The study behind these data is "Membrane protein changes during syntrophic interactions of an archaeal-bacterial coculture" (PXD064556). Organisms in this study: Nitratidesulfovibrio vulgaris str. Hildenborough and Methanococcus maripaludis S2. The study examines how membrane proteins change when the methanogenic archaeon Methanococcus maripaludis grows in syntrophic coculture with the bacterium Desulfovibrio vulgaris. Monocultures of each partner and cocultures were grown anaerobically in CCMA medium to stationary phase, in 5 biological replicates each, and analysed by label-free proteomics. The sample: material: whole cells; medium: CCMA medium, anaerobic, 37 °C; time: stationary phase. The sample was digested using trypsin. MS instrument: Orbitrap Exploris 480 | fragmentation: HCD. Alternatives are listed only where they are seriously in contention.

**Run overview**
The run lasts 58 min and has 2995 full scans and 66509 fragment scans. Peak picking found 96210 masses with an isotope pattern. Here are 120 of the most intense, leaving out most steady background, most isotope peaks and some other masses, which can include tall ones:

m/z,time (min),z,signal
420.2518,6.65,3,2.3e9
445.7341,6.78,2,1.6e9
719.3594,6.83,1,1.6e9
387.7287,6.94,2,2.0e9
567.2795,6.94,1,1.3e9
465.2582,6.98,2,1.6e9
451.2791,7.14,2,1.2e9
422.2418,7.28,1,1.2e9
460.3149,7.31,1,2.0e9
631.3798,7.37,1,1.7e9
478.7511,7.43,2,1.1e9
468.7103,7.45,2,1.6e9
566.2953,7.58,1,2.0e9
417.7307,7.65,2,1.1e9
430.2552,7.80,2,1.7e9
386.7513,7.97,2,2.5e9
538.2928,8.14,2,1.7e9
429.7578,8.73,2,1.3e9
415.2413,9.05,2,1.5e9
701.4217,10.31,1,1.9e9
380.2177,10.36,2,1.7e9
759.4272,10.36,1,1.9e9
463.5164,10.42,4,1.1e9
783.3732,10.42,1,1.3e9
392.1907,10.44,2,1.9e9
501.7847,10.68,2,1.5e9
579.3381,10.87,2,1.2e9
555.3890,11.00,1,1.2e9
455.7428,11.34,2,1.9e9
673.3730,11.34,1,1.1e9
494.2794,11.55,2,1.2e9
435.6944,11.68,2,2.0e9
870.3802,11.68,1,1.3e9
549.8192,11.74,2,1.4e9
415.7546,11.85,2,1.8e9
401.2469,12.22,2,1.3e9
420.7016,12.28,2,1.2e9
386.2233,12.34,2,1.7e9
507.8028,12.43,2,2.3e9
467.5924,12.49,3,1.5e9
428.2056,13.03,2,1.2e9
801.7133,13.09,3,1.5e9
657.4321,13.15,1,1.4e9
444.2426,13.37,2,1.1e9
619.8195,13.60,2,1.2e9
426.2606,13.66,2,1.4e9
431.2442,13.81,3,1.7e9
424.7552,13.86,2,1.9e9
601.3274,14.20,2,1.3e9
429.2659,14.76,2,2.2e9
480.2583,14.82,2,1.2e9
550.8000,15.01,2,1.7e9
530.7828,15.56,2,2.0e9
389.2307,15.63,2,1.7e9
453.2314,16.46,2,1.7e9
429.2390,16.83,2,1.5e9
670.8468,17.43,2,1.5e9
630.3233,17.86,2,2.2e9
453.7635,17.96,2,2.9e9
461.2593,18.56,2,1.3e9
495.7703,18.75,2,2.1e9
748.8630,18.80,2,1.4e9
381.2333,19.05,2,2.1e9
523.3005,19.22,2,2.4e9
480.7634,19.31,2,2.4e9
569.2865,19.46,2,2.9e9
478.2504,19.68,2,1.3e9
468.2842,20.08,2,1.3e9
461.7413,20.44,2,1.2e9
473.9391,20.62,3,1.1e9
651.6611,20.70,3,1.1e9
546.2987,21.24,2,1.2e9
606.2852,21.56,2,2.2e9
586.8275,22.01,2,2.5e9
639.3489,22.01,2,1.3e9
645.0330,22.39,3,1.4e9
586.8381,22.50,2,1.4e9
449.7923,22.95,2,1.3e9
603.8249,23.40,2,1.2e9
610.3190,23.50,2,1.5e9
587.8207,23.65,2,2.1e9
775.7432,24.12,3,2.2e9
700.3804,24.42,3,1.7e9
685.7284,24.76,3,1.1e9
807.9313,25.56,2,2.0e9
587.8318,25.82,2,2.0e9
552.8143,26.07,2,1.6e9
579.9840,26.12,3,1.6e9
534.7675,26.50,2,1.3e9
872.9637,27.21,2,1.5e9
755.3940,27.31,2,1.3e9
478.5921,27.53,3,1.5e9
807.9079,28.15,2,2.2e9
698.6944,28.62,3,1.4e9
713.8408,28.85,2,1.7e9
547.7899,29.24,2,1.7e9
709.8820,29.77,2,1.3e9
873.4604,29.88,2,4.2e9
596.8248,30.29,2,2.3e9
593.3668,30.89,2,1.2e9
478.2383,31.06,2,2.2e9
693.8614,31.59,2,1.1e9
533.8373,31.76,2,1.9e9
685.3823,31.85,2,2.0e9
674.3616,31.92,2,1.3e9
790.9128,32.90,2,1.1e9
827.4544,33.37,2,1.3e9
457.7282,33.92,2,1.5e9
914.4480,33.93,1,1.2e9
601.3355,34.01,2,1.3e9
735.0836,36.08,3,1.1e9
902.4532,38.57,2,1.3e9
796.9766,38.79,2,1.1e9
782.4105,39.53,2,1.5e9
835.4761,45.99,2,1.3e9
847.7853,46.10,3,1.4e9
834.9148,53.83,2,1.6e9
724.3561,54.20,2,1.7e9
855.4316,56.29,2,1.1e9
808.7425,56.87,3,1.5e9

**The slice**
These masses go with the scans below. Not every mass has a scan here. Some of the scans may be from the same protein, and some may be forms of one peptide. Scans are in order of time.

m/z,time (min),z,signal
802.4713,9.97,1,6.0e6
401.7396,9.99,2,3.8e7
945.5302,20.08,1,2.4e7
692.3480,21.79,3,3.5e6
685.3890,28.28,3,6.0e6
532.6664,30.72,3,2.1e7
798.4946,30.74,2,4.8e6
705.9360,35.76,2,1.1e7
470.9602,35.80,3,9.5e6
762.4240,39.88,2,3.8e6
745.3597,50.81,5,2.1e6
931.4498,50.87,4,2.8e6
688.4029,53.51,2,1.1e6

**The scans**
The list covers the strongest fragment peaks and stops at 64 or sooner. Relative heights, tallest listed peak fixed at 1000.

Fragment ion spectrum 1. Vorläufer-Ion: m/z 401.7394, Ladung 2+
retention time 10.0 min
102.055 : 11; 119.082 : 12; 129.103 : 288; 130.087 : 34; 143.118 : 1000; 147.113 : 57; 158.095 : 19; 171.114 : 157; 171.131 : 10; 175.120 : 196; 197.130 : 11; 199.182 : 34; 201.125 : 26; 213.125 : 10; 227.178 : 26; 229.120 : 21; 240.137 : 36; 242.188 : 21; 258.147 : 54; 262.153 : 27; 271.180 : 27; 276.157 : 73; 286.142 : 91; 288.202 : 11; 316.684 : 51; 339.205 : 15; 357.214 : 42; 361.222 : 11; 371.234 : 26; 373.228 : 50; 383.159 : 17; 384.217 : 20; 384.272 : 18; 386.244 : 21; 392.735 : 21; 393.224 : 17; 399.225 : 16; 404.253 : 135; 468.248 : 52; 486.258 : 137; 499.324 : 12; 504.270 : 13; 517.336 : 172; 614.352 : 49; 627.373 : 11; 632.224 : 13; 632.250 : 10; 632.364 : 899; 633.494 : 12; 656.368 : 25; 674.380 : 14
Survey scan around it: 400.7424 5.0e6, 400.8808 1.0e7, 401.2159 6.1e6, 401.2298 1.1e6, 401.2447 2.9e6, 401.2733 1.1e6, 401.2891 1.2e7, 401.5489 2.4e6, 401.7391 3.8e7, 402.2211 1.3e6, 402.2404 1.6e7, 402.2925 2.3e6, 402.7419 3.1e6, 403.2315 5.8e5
Peaks accounted for: 147.113 y1, 276.157 y2, 404.253 y3, 517.336 y4, 632.364 y5, 316.684 y5^2, 373.228 y6^2, 171.114 b2, 286.142 b3, 399.225 b4, 656.368 b6, 129.103 y1-H2O, 130.087 y1-NH3, 386.244 y3-H2O, 499.324 y4-H2O, 614.352 y5-H2O, 143.118 a2, 258.147 a3, 371.234 a4, 392.735 prec-H2O^2, 393.224 prec-NH3^2, 201.125 internal-ID-CO, 229.120 internal-ID, 242.188 internal-LK, 357.214 internal-DLK, 486.258 internal-DLKE, 102.055 imm(E)
Assignment: GIDLKEK (confidence 95%)
Protein: Uncharacterized protein (DVU_3330, Q725U5, Nitratidesulfovibrio vulgaris)

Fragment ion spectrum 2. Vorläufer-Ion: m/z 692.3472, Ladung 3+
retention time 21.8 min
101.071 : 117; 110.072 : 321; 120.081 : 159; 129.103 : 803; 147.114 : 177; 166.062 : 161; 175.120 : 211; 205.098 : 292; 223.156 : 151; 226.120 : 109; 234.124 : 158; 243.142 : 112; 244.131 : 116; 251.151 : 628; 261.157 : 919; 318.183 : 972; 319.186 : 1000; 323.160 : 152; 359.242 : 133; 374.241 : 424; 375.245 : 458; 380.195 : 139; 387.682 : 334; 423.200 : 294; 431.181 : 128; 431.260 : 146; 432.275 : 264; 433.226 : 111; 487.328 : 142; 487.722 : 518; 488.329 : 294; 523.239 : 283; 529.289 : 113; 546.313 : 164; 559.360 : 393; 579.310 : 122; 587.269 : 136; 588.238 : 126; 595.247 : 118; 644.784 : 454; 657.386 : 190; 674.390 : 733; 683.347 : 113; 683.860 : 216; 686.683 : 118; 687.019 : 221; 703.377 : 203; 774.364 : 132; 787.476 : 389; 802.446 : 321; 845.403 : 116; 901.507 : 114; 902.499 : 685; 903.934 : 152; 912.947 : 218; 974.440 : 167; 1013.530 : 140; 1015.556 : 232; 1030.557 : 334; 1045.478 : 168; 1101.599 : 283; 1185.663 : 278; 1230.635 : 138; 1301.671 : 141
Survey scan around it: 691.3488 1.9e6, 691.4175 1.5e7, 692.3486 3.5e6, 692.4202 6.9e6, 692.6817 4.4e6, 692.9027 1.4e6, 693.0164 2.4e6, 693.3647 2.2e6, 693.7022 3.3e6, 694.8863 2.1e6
Peaks accounted for: 175.120 y1, 359.242 y3, 559.360 y5, 674.390 y6, 787.476 y7, 902.499 y8, 1030.557 y9, 1101.599 y10, 1230.635 y11, 1301.671 y12, 912.947 y17^2, 251.151 b2, 380.195 b3, 226.120 b4^2, 323.160 b6^2, 774.364 b7, 387.682 b7^2, 845.403 b8, 423.200 b8^2, 974.440 b9, 487.722 b9^2, 1045.478 b10, 523.239 b10^2, 587.269 b11^2, 644.784 b12^2, 1013.530 y9-NH3, 903.934 y17-H2O^2, 433.226 b4-H2O, 223.156 a2, 101.071 imm(Q), 110.072 imm(H)
Assignment: LHEAGHEAEAQDLDTVLAR (confidence 99%)
Protein: Glycosyl transferase, group 2 family protein (DVU_3013, Q726U3, Nitratidesulfovibrio vulgaris)

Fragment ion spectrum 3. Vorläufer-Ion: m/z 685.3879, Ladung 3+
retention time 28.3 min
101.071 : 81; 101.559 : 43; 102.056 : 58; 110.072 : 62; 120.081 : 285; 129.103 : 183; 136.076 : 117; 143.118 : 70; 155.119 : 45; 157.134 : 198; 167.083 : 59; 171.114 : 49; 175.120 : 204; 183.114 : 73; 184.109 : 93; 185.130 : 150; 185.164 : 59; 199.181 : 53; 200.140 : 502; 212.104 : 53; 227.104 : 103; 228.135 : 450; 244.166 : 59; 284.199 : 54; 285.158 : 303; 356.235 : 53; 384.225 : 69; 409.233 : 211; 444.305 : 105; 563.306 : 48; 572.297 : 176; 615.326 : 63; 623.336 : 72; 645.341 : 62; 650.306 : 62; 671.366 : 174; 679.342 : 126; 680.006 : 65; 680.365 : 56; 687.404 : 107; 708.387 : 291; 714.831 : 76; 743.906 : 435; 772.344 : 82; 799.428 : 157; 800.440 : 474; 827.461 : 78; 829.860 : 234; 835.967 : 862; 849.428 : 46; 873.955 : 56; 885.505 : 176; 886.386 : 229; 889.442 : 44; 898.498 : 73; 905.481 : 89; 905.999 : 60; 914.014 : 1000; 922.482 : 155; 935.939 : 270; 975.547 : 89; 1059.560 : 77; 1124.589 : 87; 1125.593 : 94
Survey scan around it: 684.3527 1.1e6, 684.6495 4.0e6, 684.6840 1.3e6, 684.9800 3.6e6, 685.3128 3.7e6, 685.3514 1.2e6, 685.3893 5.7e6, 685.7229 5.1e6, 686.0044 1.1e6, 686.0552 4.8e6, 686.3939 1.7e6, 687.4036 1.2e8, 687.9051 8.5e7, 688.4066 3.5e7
Peaks accounted for: 175.120 y1, 444.305 y3, 623.336 y11^2, 708.387 y13^2, 743.906 y14^2, 835.967 y16^2, 885.505 y17^2, 914.014 y18^2, 228.135 b2, 285.158 b3, 384.225 b4, 671.366 y12-NH3^2, 827.461 y16-NH3^2, 200.140 a2, 143.118 internal-LG-CO, 157.134 internal-AL-CO, 171.114 internal-LG, 185.130 internal-AL, 284.199 internal-VAL, 102.056 imm(E)
Assignment: NLGVALAGLGEKAEATDIRR (confidence 90%)
Protein: Glycosyl transferase, group 2 family protein (DVU_3013, Q726U3, Nitratidesulfovibrio vulgaris)
Probable co-eluting peptide: QMFNMM[Oxidation]EPEVQVYPHR (3+), giving 409.233 y3, 572.297 y4, 799.428 y6, 898.498 y7, 1124.589 y9

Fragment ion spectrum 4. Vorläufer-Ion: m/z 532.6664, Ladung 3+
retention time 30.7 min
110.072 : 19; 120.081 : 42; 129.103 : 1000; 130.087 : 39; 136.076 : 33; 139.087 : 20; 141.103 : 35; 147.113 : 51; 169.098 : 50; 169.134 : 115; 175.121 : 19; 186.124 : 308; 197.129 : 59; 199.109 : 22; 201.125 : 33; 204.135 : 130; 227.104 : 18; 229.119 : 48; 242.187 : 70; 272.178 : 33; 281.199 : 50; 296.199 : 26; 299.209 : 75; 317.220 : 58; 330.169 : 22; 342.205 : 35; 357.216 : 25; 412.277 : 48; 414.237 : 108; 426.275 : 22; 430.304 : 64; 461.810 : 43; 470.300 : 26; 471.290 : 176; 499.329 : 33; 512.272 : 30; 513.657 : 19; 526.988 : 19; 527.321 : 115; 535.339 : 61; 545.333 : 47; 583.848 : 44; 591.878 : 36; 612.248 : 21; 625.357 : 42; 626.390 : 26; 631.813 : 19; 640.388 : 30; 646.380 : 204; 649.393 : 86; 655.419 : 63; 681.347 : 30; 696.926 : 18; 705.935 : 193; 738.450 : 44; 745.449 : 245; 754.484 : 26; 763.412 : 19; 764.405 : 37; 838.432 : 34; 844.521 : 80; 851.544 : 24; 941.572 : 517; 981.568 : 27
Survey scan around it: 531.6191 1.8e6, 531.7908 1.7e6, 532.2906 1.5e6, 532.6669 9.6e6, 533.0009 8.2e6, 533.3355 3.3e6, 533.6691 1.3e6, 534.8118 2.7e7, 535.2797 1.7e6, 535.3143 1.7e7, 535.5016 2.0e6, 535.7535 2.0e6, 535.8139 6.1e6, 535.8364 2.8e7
Peaks accounted for: 147.113 y1, 204.135 y2, 317.220 y3, 430.304 y4, 545.333 y5, 646.380 y6, 745.449 y7, 844.521 y8, 941.572 y9, 471.290 y9^2, 535.339 y10^2, 591.878 y11^2, 649.393 y12^2, 705.935 y13^2, 513.657 y14^3, 186.124 b2, 299.209 b3, 414.237 b4, 527.321 b5, 655.419 b6, 851.544 b8, 426.275 b8^2, 583.848 b11^2, 640.388 b12^2, 696.926 b13^2, 129.103 y1-H2O, 130.087 y1-NH3, 169.098 b2-NH3, 281.199 b3-H2O, 141.103 b3-H2O^2, 199.109 b4-NH3^2, 499.329 a5, 526.988 prec-NH3^3, 169.134 internal-PV-CO, 197.129 internal-PV, 201.125 internal-VT, 229.119 internal-ID, 242.187 internal-KI, 296.199 internal-PVV, 330.169 internal-TDL, 342.205 internal-IDL, 357.216 internal-KID, 470.300 internal-KIDL, 512.272 internal-PVVTD, 625.357 internal-PVVTDL
Assignment: GKIDLKPVVTDLLGK (confidence 99%)
Protein: Uncharacterized protein (DVU_3330, Q725U5, Nitratidesulfovibrio vulgaris)

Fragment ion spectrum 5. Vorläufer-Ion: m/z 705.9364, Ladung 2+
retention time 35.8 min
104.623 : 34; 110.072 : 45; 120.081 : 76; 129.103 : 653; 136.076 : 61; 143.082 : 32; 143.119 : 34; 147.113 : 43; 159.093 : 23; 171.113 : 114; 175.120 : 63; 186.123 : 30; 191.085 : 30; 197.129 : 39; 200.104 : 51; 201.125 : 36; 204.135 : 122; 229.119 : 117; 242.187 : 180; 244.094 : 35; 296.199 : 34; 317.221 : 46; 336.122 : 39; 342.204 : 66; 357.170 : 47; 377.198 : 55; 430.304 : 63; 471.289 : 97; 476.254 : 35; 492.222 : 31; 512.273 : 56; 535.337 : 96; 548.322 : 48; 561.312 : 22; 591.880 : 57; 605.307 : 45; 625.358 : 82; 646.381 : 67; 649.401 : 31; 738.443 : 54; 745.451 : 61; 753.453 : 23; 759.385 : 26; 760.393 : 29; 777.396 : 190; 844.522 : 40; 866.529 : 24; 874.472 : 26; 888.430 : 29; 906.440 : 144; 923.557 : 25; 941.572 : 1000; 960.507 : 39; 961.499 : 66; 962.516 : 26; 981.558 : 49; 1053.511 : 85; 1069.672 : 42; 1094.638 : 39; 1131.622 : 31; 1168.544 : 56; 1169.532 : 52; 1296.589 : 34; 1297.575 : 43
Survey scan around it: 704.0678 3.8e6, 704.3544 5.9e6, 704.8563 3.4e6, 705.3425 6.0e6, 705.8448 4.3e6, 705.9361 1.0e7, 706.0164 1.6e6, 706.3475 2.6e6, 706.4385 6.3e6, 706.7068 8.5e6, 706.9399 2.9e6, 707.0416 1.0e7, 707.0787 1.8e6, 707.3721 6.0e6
Compared with scan 4, the neutral mass is about 185.12 Da lighter. Recurring here: that scan's y6, y7, y8, y9, y9^2, y10^2, y11^2 and y12^2. Shifted by that mass: scan 4's b4 to 229.119 (b2 here), b5 to 342.204 (b3 here).
Peaks accounted for: 147.113 y1, 204.135 y2, 317.221 y3, 430.304 y4, 646.381 y6, 745.451 y7, 844.522 y8, 941.572 y9, 471.289 y9^2, 1069.672 y10, 535.337 y10^2, 591.880 y11^2, 649.401 y12^2, 229.119 b2, 342.204 b3, 866.529 b8, 981.558 b9, 1094.638 b10, 129.103 y1-H2O, 186.123 y2-H2O, 923.557 y9-H2O, 201.125 a2, 197.129 internal-PV, 242.187 internal-LK, 296.199 internal-PVV, 512.273 internal-PVVTD, 625.358 internal-PVVTDL
Assignment: IDLKPVVTDLLGK (confidence 99%)
Protein: Uncharacterized protein (DVU_3330, Q725U5, Nitratidesulfovibrio vulgaris)
Probable co-eluting peptide: LGADFEATLDAMR (2+), giving 171.113 b2, 175.120 y1, 377.198 y3, 605.307 y5, 777.396 y7, 906.440 y8, 1053.511 y9, 1168.544 y10, 1296.589 y12

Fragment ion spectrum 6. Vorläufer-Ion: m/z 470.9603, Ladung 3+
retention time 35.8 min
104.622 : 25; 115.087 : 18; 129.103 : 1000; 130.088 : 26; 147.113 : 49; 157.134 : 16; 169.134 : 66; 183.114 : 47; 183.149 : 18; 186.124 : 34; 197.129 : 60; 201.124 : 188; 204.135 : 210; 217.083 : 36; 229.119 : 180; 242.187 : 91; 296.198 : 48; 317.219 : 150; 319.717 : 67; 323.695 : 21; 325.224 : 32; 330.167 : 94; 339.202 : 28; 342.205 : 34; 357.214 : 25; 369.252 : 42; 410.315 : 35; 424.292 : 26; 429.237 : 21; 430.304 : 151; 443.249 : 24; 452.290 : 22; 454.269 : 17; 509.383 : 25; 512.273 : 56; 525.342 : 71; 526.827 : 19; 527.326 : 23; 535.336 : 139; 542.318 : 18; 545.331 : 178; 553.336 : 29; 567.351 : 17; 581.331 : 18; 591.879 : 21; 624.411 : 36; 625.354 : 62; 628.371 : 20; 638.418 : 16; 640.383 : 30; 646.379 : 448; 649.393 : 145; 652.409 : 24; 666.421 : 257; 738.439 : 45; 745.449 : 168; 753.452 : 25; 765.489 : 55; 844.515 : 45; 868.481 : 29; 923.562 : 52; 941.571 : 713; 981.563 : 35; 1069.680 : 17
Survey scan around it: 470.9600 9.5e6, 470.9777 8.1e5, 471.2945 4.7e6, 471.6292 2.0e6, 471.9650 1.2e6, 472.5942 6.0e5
Same neutral mass as scan 5, in a different charge state and at about the same time. Shared peaks include scan 5's y4, y6, y7, y8, y9, y10^2, y11^2 and y12^2.
Peaks accounted for: 147.113 y1, 204.135 y2, 317.219 y3, 430.304 y4, 545.331 y5, 646.379 y6, 323.695 y6^2, 745.449 y7, 844.515 y8, 941.571 y9, 535.336 y10^2, 591.879 y11^2, 649.393 y12^2, 229.119 b2, 342.205 b3, 567.351 b5, 666.421 b6, 765.489 b7, 981.563 b9, 129.103 y1-H2O, 130.088 y1-NH3, 186.124 y2-H2O, 527.326 y5-H2O, 628.371 y6-H2O, 923.562 y9-H2O, 526.827 y10-NH3^2, 640.383 y12-H2O^2, 452.290 b4-H2O, 201.124 a2, 169.134 internal-PV-CO, 197.129 internal-PV, 217.083 internal-TD, 242.187 internal-LK, 296.198 internal-PVV, 325.224 internal-KPV, 330.167 internal-TDL, 357.214 internal-DLK, 424.292 internal-KPVV, 429.237 internal-VTDL, 443.249 internal-TDLL, 454.269 internal-DLKP, 512.273 internal-PVVTD, 625.354 internal-PVVTDL
Assignment: IDLKPVVTDLLGK (confidence 99%)
Protein: Uncharacterized protein (DVU_3330, Q725U5, Nitratidesulfovibrio vulgaris)

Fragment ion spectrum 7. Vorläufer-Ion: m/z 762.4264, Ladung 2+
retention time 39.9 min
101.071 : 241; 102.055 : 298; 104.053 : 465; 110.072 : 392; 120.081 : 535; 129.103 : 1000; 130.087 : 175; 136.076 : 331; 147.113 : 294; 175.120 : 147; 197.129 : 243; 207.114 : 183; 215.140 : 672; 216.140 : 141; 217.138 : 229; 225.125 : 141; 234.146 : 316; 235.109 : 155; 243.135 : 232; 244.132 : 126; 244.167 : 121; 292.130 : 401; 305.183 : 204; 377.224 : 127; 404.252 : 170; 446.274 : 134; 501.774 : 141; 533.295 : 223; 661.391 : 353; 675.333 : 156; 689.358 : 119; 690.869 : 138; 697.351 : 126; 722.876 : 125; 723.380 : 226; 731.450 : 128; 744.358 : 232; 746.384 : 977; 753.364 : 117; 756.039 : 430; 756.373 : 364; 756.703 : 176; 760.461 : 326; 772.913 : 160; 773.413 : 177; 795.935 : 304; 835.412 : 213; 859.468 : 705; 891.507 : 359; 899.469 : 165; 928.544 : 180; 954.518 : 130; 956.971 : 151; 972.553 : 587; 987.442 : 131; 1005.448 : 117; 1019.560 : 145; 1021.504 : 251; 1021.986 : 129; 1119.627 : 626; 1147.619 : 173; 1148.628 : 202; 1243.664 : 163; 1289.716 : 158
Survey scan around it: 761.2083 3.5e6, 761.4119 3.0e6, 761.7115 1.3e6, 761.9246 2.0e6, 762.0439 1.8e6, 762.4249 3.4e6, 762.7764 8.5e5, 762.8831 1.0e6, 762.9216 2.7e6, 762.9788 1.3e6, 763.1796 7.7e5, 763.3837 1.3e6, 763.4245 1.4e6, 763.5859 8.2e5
Peaks accounted for: 175.120 y1, 446.274 y4, 689.358 y6, 746.384 y7, 859.468 y8, 972.553 y9, 1119.627 y10, 235.109 b2, 292.130 b3, 207.114 a2, 101.071 imm(Q), 120.081 imm(F), 136.076 imm(Y)
Assignment: AYGLFLLGQDATVR (confidence 90%)
Protein: Glycosyl transferase, group 2 family protein (DVU_3013, Q726U3, Nitratidesulfovibrio vulgaris)

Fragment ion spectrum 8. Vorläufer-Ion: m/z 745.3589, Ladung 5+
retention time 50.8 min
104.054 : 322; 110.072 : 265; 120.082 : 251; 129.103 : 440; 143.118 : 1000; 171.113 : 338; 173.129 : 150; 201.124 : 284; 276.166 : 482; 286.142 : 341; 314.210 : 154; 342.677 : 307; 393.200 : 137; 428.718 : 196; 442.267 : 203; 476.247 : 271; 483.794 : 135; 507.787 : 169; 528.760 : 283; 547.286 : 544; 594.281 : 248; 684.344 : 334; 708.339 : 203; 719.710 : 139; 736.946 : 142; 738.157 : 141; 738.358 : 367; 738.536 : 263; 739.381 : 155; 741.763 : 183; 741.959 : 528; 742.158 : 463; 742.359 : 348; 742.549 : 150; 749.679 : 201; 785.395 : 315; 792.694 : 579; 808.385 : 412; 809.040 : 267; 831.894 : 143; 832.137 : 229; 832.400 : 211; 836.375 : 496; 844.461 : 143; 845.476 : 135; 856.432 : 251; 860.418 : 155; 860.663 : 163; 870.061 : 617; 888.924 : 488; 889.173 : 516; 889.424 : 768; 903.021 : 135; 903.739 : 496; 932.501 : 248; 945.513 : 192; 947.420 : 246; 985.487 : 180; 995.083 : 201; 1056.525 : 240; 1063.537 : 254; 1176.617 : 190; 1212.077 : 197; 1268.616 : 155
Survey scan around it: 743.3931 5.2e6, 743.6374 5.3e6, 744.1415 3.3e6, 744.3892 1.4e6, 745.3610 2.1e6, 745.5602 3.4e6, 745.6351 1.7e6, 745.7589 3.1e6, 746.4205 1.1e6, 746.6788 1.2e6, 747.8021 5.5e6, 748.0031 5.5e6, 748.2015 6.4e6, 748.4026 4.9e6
Peaks accounted for: 276.166 y2, 476.247 y4, 547.286 y5, 684.344 y6, 342.677 y6^2, 785.395 y7, 393.200 y7^2, 856.432 y8, 428.718 y8^2, 985.487 y9, 1056.525 y10, 528.760 y10^2, 594.281 y11^2, 708.339 y13^2, 749.679 y20^3, 792.694 y21^3, 836.375 y22^3, 870.061 y23^3, 903.739 y24^3, 947.420 y25^3, 171.113 b2, 286.142 b3, 442.267 b8^2, 507.787 b9^2, 1212.077 b21^2, 808.385 b21^3, 1268.616 b22^2, 143.118 a2, 741.763 prec-H2O^5, 741.959 prec-NH3^5, 104.054 imm(M), 110.072 imm(H), 742.158 prec-NH3^5+i, 742.359 prec-NH3^5+2i
Assignment: GIDLKEKVMTTMETARENMEDLMAEATHAAETR (confidence 99%)
Protein: Uncharacterized protein (DVU_3330, Q725U5, Nitratidesulfovibrio vulgaris)

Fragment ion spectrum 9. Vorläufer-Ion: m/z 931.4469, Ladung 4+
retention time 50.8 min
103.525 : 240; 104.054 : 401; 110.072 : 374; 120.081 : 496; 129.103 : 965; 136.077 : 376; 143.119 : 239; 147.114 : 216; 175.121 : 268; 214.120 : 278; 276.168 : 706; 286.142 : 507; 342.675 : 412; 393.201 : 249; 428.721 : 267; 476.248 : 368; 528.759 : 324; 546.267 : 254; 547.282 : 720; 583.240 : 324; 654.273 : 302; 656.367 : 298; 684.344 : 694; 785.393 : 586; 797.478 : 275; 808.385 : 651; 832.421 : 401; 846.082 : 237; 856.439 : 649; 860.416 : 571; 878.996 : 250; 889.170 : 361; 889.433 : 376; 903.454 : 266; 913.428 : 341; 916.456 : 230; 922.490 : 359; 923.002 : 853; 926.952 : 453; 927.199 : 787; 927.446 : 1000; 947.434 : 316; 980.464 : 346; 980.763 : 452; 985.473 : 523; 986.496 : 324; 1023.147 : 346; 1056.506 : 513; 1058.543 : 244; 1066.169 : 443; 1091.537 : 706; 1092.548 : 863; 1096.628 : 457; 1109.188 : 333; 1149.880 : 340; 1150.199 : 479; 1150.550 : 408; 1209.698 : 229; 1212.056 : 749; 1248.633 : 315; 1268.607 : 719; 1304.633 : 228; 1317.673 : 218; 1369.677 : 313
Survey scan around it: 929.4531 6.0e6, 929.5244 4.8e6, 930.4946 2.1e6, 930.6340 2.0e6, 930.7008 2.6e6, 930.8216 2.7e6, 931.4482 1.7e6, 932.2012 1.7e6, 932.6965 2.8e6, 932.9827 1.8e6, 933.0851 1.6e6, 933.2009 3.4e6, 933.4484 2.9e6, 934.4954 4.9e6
Same neutral mass as scan 8, in a different charge state and at about the same time. Recurring here: that scan's y7, y7^2, y8, y8^2, y9, y10, y10^2 and y25^3.
Peaks accounted for: 175.121 y1, 276.168 y2, 476.248 y4, 547.282 y5, 684.344 y6, 342.675 y6^2, 785.393 y7, 393.201 y7^2, 856.439 y8, 428.721 y8^2, 985.473 y9, 1056.506 y10, 528.759 y10^2, 947.434 y25^3, 1023.147 y27^3, 1066.169 y28^3, 286.142 b3, 656.367 b6, 1212.056 b21^2, 808.385 b21^3, 1268.607 b22^2, 846.082 b22^3, 1369.677 b24^2, 913.428 b24^3, 1149.880 b31^3, 143.119 a2, 926.952 prec-H2O^4, 927.199 prec-NH3^4, 104.054 imm(M), 110.072 imm(H), 927.446 prec-NH3^4+i
Assignment: GIDLKEKVMTTMETARENMEDLMAEATHAAETR (confidence 90%)
Protein: Uncharacterized protein (DVU_3330, Q725U5, Nitratidesulfovibrio vulgaris)

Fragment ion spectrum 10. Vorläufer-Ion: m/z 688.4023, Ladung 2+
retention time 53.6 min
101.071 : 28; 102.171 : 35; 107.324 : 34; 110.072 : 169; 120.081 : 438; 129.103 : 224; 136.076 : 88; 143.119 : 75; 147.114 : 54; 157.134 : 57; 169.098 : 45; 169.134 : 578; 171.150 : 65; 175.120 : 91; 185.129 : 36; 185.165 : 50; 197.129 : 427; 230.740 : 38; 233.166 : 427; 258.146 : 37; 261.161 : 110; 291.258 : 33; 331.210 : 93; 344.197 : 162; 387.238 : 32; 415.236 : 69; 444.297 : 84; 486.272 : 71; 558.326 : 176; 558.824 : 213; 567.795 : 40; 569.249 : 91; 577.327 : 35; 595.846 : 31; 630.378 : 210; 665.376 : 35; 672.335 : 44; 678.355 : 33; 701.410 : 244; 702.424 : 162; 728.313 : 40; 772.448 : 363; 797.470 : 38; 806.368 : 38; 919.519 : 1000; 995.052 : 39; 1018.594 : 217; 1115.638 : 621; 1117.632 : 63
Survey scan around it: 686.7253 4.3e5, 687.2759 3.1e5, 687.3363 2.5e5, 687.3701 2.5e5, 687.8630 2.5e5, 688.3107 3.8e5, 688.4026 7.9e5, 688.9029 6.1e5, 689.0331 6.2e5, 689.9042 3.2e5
Peaks accounted for: 175.120 y1, 331.210 y3, 444.297 y4, 630.378 y5, 701.410 y6, 772.448 y7, 919.519 y8, 1018.594 y9, 1115.638 y10, 558.326 y10^2, 261.161 b2, 233.166 a2, 169.134 internal-PV-CO, 197.129 internal-PV, 344.197 internal-PVF, 415.236 internal-PVFA, 486.272 internal-PVFAA, 120.081 imm(F), 558.824 y10^2+i
Assignment: FIPVFAAWLGVR (confidence 99%)
Protein: Glycosyl transferase, group 2 family protein (DVU_3013, Q726U3, Nitratidesulfovibrio vulgaris)

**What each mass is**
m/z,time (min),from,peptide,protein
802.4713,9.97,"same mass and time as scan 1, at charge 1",GIDLKEK,Uncharacterized protein (Q725U5)
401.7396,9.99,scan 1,GIDLKEK,Uncharacterized protein (Q725U5)
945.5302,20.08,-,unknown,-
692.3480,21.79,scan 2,LHEAGHEAEAQDLDTVLAR,"Glycosyl transferase, group 2 family protein (Q726U3)"
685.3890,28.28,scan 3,NLGVALAGLGEKAEATDIRR,"Glycosyl transferase, group 2 family protein (Q726U3)"
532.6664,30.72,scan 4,GKIDLKPVVTDLLGK,Uncharacterized protein (Q725U5)
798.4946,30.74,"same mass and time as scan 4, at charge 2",GKIDLKPVVTDLLGK,Uncharacterized protein (Q725U5)
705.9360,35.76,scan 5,IDLKPVVTDLLGK,Uncharacterized protein (Q725U5)
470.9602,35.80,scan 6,IDLKPVVTDLLGK,Uncharacterized protein (Q725U5)
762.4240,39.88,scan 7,AYGLFLLGQDATVR,"Glycosyl transferase, group 2 family protein (Q726U3)"
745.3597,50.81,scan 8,GIDLKEKVMTTMETARENMEDLMAEATHAAETR,Uncharacterized protein (Q725U5)
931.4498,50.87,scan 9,GIDLKEKVMTTMETARENMEDLMAEATHAAETR,Uncharacterized protein (Q725U5)
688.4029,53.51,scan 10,FIPVFAAWLGVR,"Glycosyl transferase, group 2 family protein (Q726U3)"

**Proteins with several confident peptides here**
- Scans 1, 4, 5, 6, 8 and 9: 4 peptides of Uncharacterized protein (DVU_3330, Q725U5, Nitratidesulfovibrio vulgaris). These scans cover residues 28-75 of its 91 residues.
- Scans 2, 3, 7 and 10: 4 peptides of Glycosyl transferase, group 2 family protein (DVU_3013, Q726U3, Nitratidesulfovibrio vulgaris). These scans cover residues 95-108, 163-182, 184-202 and 425-436 of its 568 residues.